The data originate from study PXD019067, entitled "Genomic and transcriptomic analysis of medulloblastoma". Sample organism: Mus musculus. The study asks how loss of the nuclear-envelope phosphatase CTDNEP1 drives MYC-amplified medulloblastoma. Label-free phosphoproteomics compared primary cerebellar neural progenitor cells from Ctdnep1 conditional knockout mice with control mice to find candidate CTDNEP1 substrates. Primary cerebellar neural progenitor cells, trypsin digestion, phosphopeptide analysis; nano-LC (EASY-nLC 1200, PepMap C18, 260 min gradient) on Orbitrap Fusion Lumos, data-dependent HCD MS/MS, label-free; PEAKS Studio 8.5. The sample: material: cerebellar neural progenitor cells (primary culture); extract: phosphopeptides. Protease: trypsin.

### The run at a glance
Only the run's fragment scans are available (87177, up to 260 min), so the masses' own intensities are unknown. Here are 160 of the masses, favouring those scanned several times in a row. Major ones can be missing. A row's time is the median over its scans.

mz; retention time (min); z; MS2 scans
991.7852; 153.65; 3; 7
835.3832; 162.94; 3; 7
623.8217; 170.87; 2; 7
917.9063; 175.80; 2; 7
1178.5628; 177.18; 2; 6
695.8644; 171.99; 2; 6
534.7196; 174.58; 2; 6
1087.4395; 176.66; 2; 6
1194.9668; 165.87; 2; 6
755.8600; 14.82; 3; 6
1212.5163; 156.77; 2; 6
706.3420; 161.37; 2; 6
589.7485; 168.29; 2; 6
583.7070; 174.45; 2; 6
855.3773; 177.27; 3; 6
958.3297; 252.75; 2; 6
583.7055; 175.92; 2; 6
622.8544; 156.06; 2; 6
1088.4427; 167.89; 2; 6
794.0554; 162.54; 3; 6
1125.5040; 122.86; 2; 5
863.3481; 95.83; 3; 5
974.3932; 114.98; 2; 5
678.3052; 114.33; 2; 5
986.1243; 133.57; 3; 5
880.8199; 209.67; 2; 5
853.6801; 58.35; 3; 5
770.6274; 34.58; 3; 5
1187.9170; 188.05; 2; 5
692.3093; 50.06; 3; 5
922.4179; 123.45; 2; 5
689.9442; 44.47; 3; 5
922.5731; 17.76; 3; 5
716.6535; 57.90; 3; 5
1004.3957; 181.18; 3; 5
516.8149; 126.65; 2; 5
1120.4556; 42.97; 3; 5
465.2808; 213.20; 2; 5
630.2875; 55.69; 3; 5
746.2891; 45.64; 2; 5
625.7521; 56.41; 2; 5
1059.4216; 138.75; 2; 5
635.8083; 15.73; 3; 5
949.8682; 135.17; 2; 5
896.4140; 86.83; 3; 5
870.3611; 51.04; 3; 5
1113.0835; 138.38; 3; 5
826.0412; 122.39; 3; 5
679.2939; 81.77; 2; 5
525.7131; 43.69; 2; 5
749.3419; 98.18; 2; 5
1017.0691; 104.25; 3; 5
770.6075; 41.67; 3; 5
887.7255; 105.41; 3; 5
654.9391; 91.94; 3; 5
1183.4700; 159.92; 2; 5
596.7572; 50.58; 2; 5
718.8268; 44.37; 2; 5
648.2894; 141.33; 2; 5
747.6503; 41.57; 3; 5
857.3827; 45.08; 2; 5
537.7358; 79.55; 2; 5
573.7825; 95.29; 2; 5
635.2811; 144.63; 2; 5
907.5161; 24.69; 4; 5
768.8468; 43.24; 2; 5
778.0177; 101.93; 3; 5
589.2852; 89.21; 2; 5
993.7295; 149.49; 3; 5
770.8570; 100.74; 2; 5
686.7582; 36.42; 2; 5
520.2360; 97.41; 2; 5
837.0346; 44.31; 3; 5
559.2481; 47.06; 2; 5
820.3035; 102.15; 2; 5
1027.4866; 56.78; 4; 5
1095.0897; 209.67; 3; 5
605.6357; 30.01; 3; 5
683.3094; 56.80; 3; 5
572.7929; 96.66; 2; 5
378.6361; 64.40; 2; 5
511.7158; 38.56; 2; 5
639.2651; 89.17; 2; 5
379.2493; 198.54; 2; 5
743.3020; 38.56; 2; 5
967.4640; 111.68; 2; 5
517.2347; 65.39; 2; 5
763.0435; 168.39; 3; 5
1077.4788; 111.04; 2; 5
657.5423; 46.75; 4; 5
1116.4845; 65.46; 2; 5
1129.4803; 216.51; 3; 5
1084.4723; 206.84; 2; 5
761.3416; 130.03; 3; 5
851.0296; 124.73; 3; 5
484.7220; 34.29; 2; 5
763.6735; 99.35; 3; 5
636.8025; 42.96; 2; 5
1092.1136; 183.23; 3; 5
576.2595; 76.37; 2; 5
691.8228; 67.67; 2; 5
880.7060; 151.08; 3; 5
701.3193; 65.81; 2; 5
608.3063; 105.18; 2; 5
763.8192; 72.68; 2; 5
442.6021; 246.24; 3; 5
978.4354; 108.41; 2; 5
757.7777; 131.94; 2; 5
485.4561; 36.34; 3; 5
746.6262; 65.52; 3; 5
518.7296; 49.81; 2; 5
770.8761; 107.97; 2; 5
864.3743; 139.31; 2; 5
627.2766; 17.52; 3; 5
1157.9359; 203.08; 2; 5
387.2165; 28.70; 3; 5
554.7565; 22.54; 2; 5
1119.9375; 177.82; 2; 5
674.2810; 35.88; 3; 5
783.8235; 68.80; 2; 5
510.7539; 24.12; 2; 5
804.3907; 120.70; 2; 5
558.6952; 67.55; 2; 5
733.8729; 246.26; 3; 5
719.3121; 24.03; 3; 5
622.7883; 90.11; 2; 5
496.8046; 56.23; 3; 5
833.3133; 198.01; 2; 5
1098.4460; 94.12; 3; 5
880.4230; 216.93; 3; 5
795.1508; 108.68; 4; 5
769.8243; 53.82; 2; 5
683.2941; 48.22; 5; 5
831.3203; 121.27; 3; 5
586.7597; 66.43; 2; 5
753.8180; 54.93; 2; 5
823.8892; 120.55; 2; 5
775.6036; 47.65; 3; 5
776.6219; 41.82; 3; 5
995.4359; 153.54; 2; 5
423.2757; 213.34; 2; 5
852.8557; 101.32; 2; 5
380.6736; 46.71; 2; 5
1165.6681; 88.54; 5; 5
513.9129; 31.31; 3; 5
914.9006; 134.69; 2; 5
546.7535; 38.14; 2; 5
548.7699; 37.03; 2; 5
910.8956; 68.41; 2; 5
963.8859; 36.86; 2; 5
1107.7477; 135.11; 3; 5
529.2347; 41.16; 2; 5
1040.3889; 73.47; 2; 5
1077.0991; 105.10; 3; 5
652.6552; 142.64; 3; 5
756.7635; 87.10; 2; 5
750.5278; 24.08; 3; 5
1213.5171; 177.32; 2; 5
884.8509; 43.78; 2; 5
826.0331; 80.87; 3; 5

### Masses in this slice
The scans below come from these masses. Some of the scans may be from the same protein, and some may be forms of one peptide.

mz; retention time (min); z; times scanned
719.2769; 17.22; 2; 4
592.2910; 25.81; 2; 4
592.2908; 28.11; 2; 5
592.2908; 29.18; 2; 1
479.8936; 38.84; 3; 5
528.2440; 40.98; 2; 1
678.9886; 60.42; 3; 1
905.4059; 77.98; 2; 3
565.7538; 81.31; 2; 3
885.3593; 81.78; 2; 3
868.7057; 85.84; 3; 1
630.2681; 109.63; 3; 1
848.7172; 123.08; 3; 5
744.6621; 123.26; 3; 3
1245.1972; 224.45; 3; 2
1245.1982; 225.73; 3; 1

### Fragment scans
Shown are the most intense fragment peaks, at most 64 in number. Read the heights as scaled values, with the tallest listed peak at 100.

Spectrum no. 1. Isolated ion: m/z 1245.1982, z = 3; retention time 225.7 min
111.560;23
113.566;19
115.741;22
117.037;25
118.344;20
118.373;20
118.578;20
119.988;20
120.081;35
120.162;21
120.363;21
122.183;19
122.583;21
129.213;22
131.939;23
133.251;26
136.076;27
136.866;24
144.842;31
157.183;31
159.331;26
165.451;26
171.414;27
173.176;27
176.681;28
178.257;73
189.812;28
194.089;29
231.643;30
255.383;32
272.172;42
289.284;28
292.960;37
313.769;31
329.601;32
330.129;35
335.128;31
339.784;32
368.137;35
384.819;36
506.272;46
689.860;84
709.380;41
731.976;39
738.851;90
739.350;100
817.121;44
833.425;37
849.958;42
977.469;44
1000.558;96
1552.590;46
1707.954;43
Call: AEEEEC(cam)ENDGVGGSLLC(cam)SYGTPPDS(ph)PGNLLSFPR [60%]; or another sequence or form [40%]
From: Phosphatidylinositol 5-phosphate 4-kinase type-2 beta (Pip4k2b, Q80XI4), if the peptide is right
Interpreted peaks: y13^2+ isotope (739.350); y9 (1000.558); y13^2+ (738.851); y13-H3PO4^2+ (689.860); y4 (506.272); y2 (272.172); immonium F (120.081); b3 (330.129); immonium Y (136.076)

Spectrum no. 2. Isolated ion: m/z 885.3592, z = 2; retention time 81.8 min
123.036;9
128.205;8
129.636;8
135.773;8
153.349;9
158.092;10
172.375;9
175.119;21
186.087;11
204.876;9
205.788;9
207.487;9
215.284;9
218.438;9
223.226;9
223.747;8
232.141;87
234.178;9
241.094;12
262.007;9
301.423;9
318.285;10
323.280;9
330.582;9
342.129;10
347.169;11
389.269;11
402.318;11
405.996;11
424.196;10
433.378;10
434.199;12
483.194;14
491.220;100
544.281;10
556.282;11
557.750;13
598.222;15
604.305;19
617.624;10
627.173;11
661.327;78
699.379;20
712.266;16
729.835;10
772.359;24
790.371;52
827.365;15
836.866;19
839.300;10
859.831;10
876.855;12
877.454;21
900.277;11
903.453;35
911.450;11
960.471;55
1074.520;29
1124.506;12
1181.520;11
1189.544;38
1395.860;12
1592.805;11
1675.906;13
Call: GGGGS(ph)GQDNGLEGLGSDGR [99%]
From: U1 small nuclear ribonucleoprotein 70 kDa (Snrnp70, Q62376)
Interpreted peaks: y5 (491.220); y2 (232.141); y7 (661.327); y10 (960.471); y8 (790.371); y12 (1189.544); y9 (903.453); y11 (1074.520); y8-H2O (772.359); y1 (175.119); y6 (604.305); b9-H3PO4 (712.266); b8-H3PO4 (598.222); b7-H3PO4 (483.194); y4 (434.199); b14-H3PO4 (1181.520); int GQ (186.087); y3 (347.169); y1-NH3 (158.092)

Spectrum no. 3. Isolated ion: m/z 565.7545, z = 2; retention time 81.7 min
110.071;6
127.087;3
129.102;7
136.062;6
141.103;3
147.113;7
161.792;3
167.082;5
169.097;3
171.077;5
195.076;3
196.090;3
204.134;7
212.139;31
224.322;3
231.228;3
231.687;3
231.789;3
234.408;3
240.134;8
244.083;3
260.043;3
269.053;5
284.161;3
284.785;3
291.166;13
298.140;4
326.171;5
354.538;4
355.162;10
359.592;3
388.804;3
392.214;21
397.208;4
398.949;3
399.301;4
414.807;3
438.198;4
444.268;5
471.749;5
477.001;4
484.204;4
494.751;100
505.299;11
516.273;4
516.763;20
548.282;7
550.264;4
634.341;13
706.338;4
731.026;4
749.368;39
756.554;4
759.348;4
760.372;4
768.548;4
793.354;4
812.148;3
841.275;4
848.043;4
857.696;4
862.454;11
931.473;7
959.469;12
Call: TS(ph)LDEITSGK [80%]; or T(ph)SLDEITSGK [20%]
The site of the modification is ambiguous.
From: Centrosomal protein of 55 kDa (Cep55, Q8BT07)
Interpreted peaks for the leading candidate: y7 (749.368); y4 (392.214); precursor-H3PO4^2+ (516.763); y3 (291.166); y6 (634.341); y5 (505.299); y8 (862.454); y1 (147.113); y9-H3PO4 (931.473); y2 (204.134); y1-H2O (129.102); b2 (269.053); b2-H3PO4 (171.077); b3-H3PO4 (284.161)

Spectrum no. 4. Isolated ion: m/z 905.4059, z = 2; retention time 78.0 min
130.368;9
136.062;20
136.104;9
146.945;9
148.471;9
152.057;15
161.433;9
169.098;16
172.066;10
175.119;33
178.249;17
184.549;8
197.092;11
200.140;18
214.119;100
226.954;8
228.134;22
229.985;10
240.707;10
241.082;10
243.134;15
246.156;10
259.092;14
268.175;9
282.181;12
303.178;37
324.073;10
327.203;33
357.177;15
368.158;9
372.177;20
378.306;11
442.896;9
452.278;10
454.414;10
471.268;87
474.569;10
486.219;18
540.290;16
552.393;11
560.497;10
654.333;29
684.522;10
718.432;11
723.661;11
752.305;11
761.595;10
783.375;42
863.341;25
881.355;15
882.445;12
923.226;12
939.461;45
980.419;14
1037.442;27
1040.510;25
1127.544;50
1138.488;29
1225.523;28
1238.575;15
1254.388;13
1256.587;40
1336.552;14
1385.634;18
Call: VNLEESTGVENS(ph)PAGAR [99%]
From: Sec1 family domain-containing protein 1 (Scfd1, Q8BRF7)
Interpreted peaks: b2 (214.119); y5 (471.268); y12-H3PO4 (1127.544); y10-H3PO4 (939.461); y8-H3PO4 (783.375); y13-H3PO4 (1256.587); y3 (303.178); y1 (175.119); b3 (327.203); y7-H3PO4 (654.333); y11 (1138.488); y12 (1225.523); y10 (1037.442); y8-H2O (863.341); y11-H3PO4 (1040.510); int NL (228.134); int LEE (372.177); int NLEE (486.219); y14-H3PO4 (1385.634); int NL-CO (200.140); y6-H3PO4 (540.290); int PA (169.098); int NLE (357.177); int LE (243.134); y8 (881.355); y13-H2O (1336.552); int EE (259.092); y9 (980.419); y9-H3PO4 (882.445); b2-NH3 (197.092); y7 (752.305); y2 (246.156); int EE-H2O (241.082)

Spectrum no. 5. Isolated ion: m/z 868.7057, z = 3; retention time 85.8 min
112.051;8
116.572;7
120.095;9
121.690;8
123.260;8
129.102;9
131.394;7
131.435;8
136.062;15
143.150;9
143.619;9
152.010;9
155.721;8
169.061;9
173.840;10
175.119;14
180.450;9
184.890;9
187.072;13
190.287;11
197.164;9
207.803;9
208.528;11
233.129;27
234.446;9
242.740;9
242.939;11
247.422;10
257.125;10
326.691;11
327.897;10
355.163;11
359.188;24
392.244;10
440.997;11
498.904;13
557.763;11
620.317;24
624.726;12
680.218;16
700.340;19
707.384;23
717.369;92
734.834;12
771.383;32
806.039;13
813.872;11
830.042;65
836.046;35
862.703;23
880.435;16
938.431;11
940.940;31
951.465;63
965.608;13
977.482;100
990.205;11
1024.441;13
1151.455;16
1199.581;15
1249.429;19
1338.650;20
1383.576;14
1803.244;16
Call: QGAGENS(ph)PC(cam)REPYTPYPPGYQR [90%]
From: FAT atypical cadherin 1 (Fat1, A0A1L1SQU7)
Interpreted peaks: y8 (977.482); y6 (717.369); precursor-H3PO4^3+ (836.046); y15^2+ (940.940); y6^2+ (359.188); y5 (620.317); precursor-H2O^3+ (862.703); y11 (1338.650); y6-NH3 (700.340); b11-NH3 (1249.429); y7 (880.435); y1 (175.119); y16^2+ (1024.441); int GE (187.072); b11-H2O^2+ (624.726); b3 (257.125); b2-NH3 (169.061)

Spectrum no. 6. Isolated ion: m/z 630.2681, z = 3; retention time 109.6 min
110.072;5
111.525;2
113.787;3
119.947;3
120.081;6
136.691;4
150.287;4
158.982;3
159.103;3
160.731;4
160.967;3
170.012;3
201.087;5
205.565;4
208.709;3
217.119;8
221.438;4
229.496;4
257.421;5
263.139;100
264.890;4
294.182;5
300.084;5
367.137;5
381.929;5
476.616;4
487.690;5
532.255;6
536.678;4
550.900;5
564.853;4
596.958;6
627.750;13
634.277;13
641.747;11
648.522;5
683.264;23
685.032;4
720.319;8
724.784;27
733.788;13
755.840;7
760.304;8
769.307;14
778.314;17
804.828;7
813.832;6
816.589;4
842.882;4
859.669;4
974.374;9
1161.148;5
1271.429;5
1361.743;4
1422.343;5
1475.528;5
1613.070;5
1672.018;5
Call: DNHSQADHS(ph)PLTTAAPF [65%]; or DNHS(ph)QADHSPLTTAAPF [15%]; or another sequence or form [20%]
The site of the modification is ambiguous.
From: SH3 domain-binding protein 1 (Sh3bp1, P55194), if the peptide is right
Interpreted peaks for the leading candidate: y2 (263.139); b12-H2O^2+ (683.264); b14^2+ (778.314); b14-H2O^2+ (769.307); b13-H2O^2+ (733.788); b11^2+ (641.747); b9-H3PO4 (974.374); b15-H2O^2+ (804.828); b15^2+ (813.832); immonium F (120.081); b3 (367.137); immonium H (110.072); b9-H3PO4^2+ (487.690); b9^2+ (536.678)

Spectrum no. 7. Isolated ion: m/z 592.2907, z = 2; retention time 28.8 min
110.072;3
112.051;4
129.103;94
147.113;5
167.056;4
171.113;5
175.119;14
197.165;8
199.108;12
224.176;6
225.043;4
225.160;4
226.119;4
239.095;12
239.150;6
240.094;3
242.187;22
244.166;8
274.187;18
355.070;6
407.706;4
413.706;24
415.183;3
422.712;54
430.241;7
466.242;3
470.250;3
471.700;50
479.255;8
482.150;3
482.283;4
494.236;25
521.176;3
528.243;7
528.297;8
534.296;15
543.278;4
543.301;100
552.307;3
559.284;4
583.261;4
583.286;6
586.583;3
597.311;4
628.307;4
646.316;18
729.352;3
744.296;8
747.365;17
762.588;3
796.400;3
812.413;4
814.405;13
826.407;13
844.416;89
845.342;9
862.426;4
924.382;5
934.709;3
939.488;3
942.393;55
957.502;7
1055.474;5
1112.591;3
Call: KLPTSESS(ph)VR [70%]; or KLPTSES(ph)SVR [25%]
The site of the modification is ambiguous.
From: Gap junction gamma-3 protein (Gjc3, Q921C1)
Interpreted peaks for the leading candidate: precursor-H3PO4^2+ (543.301); y8-H3PO4 (844.416); y8 (942.393); y8-H3PO4^2+ (422.712); y8^2+ (471.700); b2 (242.187); y2 (274.187); y6-H3PO4 (646.316); y7-H3PO4 (747.365); y1 (175.119); int PT (199.108); y7 (845.342); y6 (744.296); y9-H3PO4^2+ (479.255); y9-H3PO4 (957.502); y9^2+ (528.243); y4-H3PO4 (430.241); b2-H2O (224.176); precursor-H2O^2+ (583.286); y8-H2O (924.382); int PT-CO (171.113); y9 (1055.474); b8-H3PO4 (812.413); y5-H3PO4 (559.284); b2-NH3 (225.160); int PTSE (415.183)

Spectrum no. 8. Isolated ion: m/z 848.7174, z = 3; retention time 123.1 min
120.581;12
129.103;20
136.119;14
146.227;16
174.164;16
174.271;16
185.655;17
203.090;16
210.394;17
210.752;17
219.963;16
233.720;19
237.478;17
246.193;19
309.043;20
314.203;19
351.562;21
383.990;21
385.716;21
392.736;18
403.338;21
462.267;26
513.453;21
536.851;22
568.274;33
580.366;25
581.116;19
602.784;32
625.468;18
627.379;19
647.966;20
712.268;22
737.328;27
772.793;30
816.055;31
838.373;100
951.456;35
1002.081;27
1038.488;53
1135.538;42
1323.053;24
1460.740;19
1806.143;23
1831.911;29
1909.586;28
Call: NKQEDLNSEALS(ph)PSITC(cam)DLSSR [80%]; or NKQEDLNS(ph)EALSPSITC(cam)DLSSR [10%]
The site of the modification is ambiguous.
From: Activating transcription factor 7-interacting protein 1 (Atf7ip, Q7TT18)
Interpreted peaks for the leading candidate: y7 (838.373); y9 (1038.488); y10 (1135.538); y8 (951.456); y10^2+ (568.274); y11-H3PO4^2+ (602.784); precursor-H3PO4^3+ (816.055); y6 (737.328); y4 (462.267)

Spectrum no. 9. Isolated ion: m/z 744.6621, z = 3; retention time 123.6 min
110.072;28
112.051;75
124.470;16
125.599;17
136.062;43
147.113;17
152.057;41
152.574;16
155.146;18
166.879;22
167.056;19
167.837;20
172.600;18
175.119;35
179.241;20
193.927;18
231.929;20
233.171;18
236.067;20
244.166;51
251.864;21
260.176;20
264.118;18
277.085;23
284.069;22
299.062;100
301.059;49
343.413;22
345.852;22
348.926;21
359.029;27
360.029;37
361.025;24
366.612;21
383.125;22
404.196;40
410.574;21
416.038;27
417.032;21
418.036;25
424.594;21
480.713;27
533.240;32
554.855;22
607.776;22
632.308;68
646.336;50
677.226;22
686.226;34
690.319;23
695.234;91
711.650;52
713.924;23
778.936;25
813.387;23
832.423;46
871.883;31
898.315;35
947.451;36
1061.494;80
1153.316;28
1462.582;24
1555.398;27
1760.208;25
Call: ATS(ph)PKS(ph)PSAALNDSLVEC(cam)PK [55%]; or AT(ph)S(ph)PKSPSAALNDSLVEC(cam)PK [10%]; or AT(ph)SPKS(ph)PSAALNDSLVEC(cam)PK [10%]; or ATS(ph)PKSPS(ph)AALNDSLVEC(cam)PK [5%]; or another sequence or form [20%]
The site of the modification is ambiguous.
From: Centrosomal protein of 55 kDa (Cep55, Q8BT07)
Interpreted peaks for the leading candidate: y9 (1061.494); y5 (632.308); y2 (244.166); y7 (832.423); y3 (404.196); y8 (947.451); b8-H2O (898.315); y4 (533.240); b10-H3PO4^2+ (480.713); y1 (147.113)

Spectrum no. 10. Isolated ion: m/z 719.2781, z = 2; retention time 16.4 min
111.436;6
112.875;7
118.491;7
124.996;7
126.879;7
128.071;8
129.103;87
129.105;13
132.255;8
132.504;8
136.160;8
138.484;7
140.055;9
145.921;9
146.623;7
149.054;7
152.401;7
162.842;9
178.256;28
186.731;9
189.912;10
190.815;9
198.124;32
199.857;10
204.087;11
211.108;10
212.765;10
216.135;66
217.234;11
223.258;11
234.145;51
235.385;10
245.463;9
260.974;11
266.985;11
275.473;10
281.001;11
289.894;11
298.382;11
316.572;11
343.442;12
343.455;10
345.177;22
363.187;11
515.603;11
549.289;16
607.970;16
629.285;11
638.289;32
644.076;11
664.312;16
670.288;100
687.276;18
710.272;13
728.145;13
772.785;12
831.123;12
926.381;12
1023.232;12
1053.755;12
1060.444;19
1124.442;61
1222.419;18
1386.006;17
Call: SKS(ph)EDM(ox)DSVESK [98%]
From: Activating transcription factor 7-interacting protein 1 (Atf7ip, Q7TT18)
Interpreted peaks: precursor-H3PO4^2+ (670.288); y1-H2O (129.103); b2 (216.135); y10-H3PO4 (1124.442); y2 (234.145); b2-H2O (198.124); y3-H2O (345.177); y10 (1222.419); precursor-CH4SO^2+ (687.276); y5 (549.289); y6 (664.312); precursor-H2O^2+ (710.272); y8 (926.381); y3 (363.187)

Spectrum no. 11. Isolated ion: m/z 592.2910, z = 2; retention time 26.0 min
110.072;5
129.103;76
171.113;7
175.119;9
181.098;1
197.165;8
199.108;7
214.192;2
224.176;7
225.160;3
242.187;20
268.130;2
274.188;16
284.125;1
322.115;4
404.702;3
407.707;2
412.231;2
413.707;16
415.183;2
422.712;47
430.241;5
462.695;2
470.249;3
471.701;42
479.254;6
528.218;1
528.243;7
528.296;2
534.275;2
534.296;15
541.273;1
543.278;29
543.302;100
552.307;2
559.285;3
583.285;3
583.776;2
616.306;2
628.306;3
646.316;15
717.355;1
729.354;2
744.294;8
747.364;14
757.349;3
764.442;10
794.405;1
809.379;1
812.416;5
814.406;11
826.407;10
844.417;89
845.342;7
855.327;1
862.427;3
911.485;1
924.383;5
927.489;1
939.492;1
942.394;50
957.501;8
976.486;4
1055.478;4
Call: KLPTSESS(ph)VR [75%]; or KLPTSES(ph)SVR [20%]
The site of the modification is ambiguous.
From: Gap junction gamma-3 protein (Gjc3, Q921C1)
Interpreted peaks for the leading candidate: precursor-H3PO4^2+ (543.302); y8-H3PO4 (844.417); y8 (942.394); y8-H3PO4^2+ (422.712); y8^2+ (471.701); b2 (242.187); y2 (274.188); y6-H3PO4 (646.316); y7-H3PO4 (747.364); y1 (175.119); y6 (744.294); y9-H3PO4 (957.501); y9^2+ (528.243); int PT (199.108); y7 (845.342); int PT-CO (171.113); b2-H2O (224.176); y9-H3PO4^2+ (479.254); b8-H3PO4 (812.416); y4-H3PO4 (430.241); y8-H2O (924.383); y9 (1055.478); precursor-H2O^2+ (583.285); b2-NH3 (225.160); y5-H3PO4 (559.285); int PTSE (415.183); a2 (214.192); y8-H2O^2+ (462.695); precursor-NH3^2+ (583.776); y4 (528.218); b9-H3PO4 (911.485); int PT-H2O (181.098)

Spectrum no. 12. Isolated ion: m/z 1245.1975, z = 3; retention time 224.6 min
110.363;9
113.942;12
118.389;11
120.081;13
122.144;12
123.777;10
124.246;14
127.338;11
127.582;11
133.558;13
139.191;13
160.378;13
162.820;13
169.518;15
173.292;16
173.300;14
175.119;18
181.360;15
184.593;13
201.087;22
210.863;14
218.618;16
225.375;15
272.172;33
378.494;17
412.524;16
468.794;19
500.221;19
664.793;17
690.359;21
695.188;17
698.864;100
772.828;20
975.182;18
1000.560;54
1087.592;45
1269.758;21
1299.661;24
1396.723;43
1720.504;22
Call: AEEEEC(cam)ENDGVGGSLLC(cam)SY(ph)GTPPDSPGNLLSFPR [30%]; or AEEEEC(cam)ENDGVGGSLLC(cam)S(ph)YGTPPDSPGNLLSFPR [20%]; or AEEEEC(cam)ENDGVGGS(ph)LLC(cam)SYGTPPDSPGNLLSFPR [10%]; or AEEEEC(cam)ENDGVGGSLLC(cam)SYGT(ph)PPDSPGNLLSFPR [5%]; or another sequence or form [35%]
The site of the modification is ambiguous.
From: Phosphatidylinositol 5-phosphate 4-kinase type-2 beta (Pip4k2b, Q80XI4), if the peptide is right
Interpreted peaks for the leading candidate: y13^2+ (698.864); y9 (1000.560); y10 (1087.592); y13 (1396.723); y2 (272.172); y12 (1299.661); b2 (201.087); y13-NH3^2+ (690.359); y1 (175.119); immonium F (120.081)

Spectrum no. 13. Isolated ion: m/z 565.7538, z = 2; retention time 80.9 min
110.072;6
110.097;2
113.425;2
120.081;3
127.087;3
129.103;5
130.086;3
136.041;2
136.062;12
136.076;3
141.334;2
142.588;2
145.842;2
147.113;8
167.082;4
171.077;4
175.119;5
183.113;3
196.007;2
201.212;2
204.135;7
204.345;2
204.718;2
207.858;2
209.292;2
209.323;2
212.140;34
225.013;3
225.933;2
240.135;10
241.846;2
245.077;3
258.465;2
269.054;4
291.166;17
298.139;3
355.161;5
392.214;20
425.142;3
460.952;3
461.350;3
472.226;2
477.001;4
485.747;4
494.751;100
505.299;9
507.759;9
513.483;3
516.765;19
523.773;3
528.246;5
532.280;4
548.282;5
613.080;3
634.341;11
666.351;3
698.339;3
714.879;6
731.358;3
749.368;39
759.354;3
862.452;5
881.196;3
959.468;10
Call: TS(ph)LDEITSGK [55%]; or T(ph)SLDEITSGK [40%]
The site of the modification is ambiguous.
From: Centrosomal protein of 55 kDa (Cep55, Q8BT07)
Interpreted peaks for the leading candidate: y7 (749.368); y4 (392.214); precursor-H3PO4^2+ (516.765); y3 (291.166); y6 (634.341); y5 (505.299); y1 (147.113); y2 (204.135); y1-H2O (129.103); y8 (862.452); b2-H3PO4 (171.077); b2 (269.054); y7-H2O (731.358); y1-NH3 (130.086)

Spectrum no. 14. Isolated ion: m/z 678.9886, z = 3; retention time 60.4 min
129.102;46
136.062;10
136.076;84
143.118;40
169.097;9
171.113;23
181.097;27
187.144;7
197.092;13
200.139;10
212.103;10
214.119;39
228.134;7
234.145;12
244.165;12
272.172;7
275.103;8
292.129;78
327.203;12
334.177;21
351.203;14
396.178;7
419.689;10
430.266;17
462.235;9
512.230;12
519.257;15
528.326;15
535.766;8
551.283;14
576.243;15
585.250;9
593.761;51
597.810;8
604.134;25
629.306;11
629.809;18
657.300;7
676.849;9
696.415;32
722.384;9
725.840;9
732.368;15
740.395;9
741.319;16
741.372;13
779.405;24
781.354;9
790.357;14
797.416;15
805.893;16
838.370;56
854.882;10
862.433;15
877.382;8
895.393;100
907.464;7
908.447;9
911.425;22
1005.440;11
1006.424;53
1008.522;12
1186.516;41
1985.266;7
Relative to scan 4, this peptide measures about 225.15 Da heavier. Shared peaks include scan 4's b2 and b3. Shifted by that mass: scan 4's y3 to 528.326 (y5 here), y5 to 696.415 (y7 here).
Call: VNLEESTGVENS(ph)PAGARPK [80%]; or VNLEES(ph)TGVENSPAGARPK [5%]; or another sequence or form [15%]
The site of the modification is ambiguous.
From: Sec1 family domain-containing protein 1 (Scfd1, Q8BRF7)
Interpreted peaks for the leading candidate: y1-H2O (129.102); b2 (214.119); y7 (696.415); y17^2+ (911.425); y16-H3PO4^2+ (805.893); y17-H3PO4^2+ (862.433); y5 (528.326); y15^2+ (790.357); y15-H3PO4^2+ (741.372); b2-NH3 (197.092); y10-H3PO4 (1008.522); y2 (244.165); b3 (327.203); y16^2+ (854.882); y15-H2O^2+ (781.354); y14^2+ (725.840); y14-H3PO4^2+ (676.849)

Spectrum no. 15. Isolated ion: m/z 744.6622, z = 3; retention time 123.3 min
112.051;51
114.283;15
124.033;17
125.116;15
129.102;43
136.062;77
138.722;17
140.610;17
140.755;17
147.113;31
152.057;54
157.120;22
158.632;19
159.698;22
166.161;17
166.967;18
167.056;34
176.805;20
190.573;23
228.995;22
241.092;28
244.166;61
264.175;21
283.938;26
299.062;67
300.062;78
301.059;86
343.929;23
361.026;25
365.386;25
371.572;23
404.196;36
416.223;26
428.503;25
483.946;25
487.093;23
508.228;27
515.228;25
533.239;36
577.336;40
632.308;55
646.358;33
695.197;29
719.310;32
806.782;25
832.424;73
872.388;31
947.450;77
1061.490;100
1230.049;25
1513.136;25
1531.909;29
Call: ATS(ph)PKS(ph)PSAALNDSLVEC(cam)PK [45%]; or ATS(ph)PKSPS(ph)AALNDSLVEC(cam)PK [15%]; or ATSPKS(ph)PS(ph)AALNDSLVEC(cam)PK [10%]; or AT(ph)S(ph)PKSPSAALNDSLVEC(cam)PK [10%]; or another sequence or form [20%]
The site of the modification is ambiguous.
From: Centrosomal protein of 55 kDa (Cep55, Q8BT07), if the peptide is right
Interpreted peaks for the leading candidate: y9 (1061.490); y8 (947.450); y7 (832.424); y2 (244.166); y5 (632.308); y1-H2O (129.102); y4 (533.239); y3 (404.196); y1 (147.113); y4-H2O (515.228)

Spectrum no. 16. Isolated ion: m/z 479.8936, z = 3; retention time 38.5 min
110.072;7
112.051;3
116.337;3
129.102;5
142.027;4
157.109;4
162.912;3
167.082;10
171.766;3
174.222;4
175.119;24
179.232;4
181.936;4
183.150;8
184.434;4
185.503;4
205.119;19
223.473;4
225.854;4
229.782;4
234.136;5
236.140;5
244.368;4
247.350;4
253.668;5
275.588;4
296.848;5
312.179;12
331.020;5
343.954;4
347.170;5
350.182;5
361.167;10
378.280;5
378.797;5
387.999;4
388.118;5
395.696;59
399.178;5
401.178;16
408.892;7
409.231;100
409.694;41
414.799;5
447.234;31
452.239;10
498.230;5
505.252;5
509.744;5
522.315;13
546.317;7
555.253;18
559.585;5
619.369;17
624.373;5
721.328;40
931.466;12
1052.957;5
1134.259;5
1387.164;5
Call: DERPGPS(ph)PLPHR [99%]
From: U1 small nuclear ribonucleoprotein 70 kDa (Snrnp70, Q62376)
Interpreted peaks: y3 (409.231); b8-H3PO4^2+ (409.694); b7-H3PO4 (721.328); precursor-H3PO4^3+ (447.234); y1 (175.119); y3^2+ (205.119); b5 (555.253); y5 (619.369); b3 (401.178); y4 (522.315); b9-H3PO4 (931.466); y2 (312.179); b7-H3PO4^2+ (361.167); immonium H (110.072); b4 (498.230); y1-H2O (157.109)

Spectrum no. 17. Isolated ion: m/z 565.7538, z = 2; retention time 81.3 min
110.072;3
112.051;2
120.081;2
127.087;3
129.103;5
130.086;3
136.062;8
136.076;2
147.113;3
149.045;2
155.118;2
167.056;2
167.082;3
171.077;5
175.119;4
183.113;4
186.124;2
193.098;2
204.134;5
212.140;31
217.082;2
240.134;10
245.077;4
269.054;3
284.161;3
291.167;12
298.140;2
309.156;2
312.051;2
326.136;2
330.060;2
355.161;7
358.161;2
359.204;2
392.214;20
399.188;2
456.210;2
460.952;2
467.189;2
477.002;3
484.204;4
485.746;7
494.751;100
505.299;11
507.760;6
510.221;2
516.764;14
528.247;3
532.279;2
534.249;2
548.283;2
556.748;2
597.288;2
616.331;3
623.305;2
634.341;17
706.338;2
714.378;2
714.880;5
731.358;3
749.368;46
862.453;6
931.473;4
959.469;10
Call: TS(ph)LDEITSGK [80%]; or T(ph)SLDEITSGK [15%]
The site of the modification is ambiguous.
From: Centrosomal protein of 55 kDa (Cep55, Q8BT07)
Interpreted peaks for the leading candidate: y7 (749.368); y4 (392.214); y6 (634.341); precursor-H3PO4^2+ (516.764); y3 (291.167); y5 (505.299); y8 (862.453); y1-H2O (129.103); y2 (204.134); b2-H3PO4 (171.077); y9-H3PO4 (931.473); y6-H2O (616.331); b2 (269.054); b3-H3PO4 (284.161); y1 (147.113); y1-NH3 (130.086); y7-H2O (731.358); int LDE (358.161); precursor-H2O^2+ (556.748); b4-H3PO4 (399.188); y2-H2O (186.124)

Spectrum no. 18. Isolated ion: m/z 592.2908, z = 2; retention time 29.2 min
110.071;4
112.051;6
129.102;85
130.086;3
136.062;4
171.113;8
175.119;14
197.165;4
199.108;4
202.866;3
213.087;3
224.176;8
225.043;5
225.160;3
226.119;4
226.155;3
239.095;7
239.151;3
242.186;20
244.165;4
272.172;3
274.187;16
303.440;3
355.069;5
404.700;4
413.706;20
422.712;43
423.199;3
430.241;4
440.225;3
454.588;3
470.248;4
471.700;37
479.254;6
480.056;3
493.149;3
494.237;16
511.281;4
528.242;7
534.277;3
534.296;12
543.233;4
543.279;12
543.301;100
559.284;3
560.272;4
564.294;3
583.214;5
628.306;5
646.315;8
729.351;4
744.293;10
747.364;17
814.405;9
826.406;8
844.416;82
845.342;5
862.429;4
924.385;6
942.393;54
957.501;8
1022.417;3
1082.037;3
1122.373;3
Call: KLPTSESS(ph)VR [60%]; or KLPTSES(ph)SVR [30%]; or KLPTS(ph)ESSVR [10%]
The site of the modification is ambiguous.
From: Gap junction gamma-3 protein (Gjc3, Q921C1)
Interpreted peaks for the leading candidate: precursor-H3PO4^2+ (543.301); y8-H3PO4 (844.416); y8 (942.393); y8-H3PO4^2+ (422.712); y8^2+ (471.700); b2 (242.186); y7-H3PO4 (747.364); y2 (274.187); y1 (175.119); y6 (744.293); y9-H3PO4 (957.501); b2-H2O (224.176); y6-H3PO4 (646.315); int PT-CO (171.113); y9^2+ (528.242); y9-H3PO4^2+ (479.254); y8-H2O (924.385); y7 (845.342); int PT (199.108); y4-H3PO4 (430.241); y5-H3PO4 (559.284); b2-NH3 (225.160)

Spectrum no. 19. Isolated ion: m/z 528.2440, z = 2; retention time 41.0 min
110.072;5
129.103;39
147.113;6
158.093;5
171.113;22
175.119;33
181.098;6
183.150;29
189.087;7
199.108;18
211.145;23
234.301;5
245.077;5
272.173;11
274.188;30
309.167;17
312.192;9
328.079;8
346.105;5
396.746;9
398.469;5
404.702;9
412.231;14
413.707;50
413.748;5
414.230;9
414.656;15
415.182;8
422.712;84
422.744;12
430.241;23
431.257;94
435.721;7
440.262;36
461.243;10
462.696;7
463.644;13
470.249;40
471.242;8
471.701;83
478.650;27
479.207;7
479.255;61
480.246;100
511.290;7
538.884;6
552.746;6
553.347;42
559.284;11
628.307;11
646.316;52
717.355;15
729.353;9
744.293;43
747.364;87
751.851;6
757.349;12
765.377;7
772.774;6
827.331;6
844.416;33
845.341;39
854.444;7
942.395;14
Call: LPTSES(ph)SVR [50%]; or LPTSESS(ph)VR [45%]
The site of the modification is ambiguous.
From: Gap junction gamma-3 protein (Gjc3, Q921C1)
Interpreted peaks for the leading candidate: y7-H3PO4 (747.364); y8-H3PO4^2+ (422.712); y8^2+ (471.701); precursor-H3PO4^2+ (479.255); y6-H3PO4 (646.316); y6 (744.293); y7 (845.341); y1 (175.119); y8-H3PO4 (844.416); y2 (274.188); a2 (183.150); y4-H3PO4 (430.241); b2 (211.145); int PT-CO (171.113); int PT (199.108); y8 (942.395); y5-H3PO4 (559.284); b3 (312.192); int PTSE (415.182); y8-H2O^2+ (462.696); int TS (189.087); int PT-H2O (181.098); y7-H2O (827.331); y1-NH3 (158.093)

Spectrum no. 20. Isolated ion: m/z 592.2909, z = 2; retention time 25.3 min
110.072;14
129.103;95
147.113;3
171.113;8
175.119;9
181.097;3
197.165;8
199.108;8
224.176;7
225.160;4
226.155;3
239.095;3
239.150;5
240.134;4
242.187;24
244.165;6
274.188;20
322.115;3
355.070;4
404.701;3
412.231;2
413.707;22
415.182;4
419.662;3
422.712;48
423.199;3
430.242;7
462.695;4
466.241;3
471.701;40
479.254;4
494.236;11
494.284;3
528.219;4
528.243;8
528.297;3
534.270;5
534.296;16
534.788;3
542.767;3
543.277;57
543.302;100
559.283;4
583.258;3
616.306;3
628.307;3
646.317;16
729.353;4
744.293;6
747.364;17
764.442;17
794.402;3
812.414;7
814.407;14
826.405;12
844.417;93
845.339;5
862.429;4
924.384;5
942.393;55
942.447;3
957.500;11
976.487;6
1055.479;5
Call: KLPTSESS(ph)VR [80%]; or KLPTSES(ph)SVR [20%]
The site of the modification is ambiguous.
From: Gap junction gamma-3 protein (Gjc3, Q921C1)
Interpreted peaks for the leading candidate: precursor-H3PO4^2+ (543.302); y8-H3PO4 (844.417); y8 (942.393); y8-H3PO4^2+ (422.712); y8^2+ (471.701); b2 (242.187); y2 (274.188); y7-H3PO4 (747.364); y6-H3PO4 (646.317); y9-H3PO4 (957.500); y1 (175.119); y9^2+ (528.243); int PT-CO (171.113); int PT (199.108); b2-H2O (224.176); b8-H3PO4 (812.414); y4-H3PO4 (430.242); y6 (744.293); y8-H2O (924.384); y9 (1055.479); y7 (845.339); y9-H3PO4^2+ (479.254); y4 (528.219); int PTSE (415.182); y5-H3PO4 (559.283); b2-NH3 (225.160); y8-H2O^2+ (462.695); int PT-H2O (181.097)

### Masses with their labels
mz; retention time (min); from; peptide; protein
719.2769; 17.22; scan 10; SKS(ph)EDM(ox)DSVESK; Atf7ip
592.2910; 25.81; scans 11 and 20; KLPTSESS(ph)VR (site uncertain); Gjc3
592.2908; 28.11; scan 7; KLPTSESS(ph)VR (site uncertain); Gjc3
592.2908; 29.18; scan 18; KLPTSESS(ph)VR (site uncertain); Gjc3
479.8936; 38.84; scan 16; DERPGPS(ph)PLPHR; Snrnp70
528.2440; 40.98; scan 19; LPTSES(ph)SVR (site uncertain); Gjc3
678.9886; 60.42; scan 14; VNLEESTGVENS(ph)PAGARPK (site uncertain); Scfd1
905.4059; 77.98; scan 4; VNLEESTGVENS(ph)PAGAR; Scfd1
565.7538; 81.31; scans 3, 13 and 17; TS(ph)LDEITSGK (site uncertain); Cep55
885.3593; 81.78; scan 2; GGGGS(ph)GQDNGLEGLGSDGR; Snrnp70
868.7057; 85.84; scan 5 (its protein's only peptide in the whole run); QGAGENS(ph)PC(cam)REPYTPYPPGYQR; Fat1 (rests on one peptide)
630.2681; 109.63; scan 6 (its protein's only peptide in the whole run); DNHSQADHS(ph)PLTTAAPF (uncertain); Sh3bp1, if the peptide is right (rests on one peptide)
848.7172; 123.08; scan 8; NKQEDLNSEALS(ph)PSITC(cam)DLSSR (site uncertain); Atf7ip
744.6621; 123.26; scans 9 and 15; ATS(ph)PKS(ph)PSAALNDSLVEC(cam)PK (site uncertain); Cep55
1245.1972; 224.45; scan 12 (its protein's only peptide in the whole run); AEEEEC(cam)ENDGVGGSLLC(cam)SY(ph)GTPPDSPGNLLSFPR (only a guess); Pip4k2b, if the peptide is right (rests on one peptide)
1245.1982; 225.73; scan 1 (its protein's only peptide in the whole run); AEEEEC(cam)ENDGVGGSLLC(cam)SYGTPPDS(ph)PGNLLSFPR (uncertain); Pip4k2b, if the peptide is right (rests on one peptide)

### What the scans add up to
- Scans 2 and 16: 2 peptides of U1 small nuclear ribonucleoprotein 70 kDa (Snrnp70, Q62376). These scans cover residues 220-231 and 404-422 of its 448 residues.
- Scans 3, 9, 13 and 17: 2 peptides of Centrosomal protein of 55 kDa (Cep55, Q8BT07). These scans cover residues 39-48 and 421-440 of its 462 residues. Scan 15 may belong here too.
- Scans 4 and 14: 2 peptides of Sec1 family domain-containing protein 1 (Scfd1, Q8BRF7). These scans cover residues 289-307 of its 639 residues.
- Scans 7, 11, 18, 19 and 20: 2 peptides of Gap junction gamma-3 protein (Gjc3, Q921C1). These scans cover residues 243-252 of its 269 residues.
- Scans 8 and 10: 2 peptides of Activating transcription factor 7-interacting protein 1 (Atf7ip, Q7TT18). These scans cover residues 101-122 and 591-602 of its 1306 residues.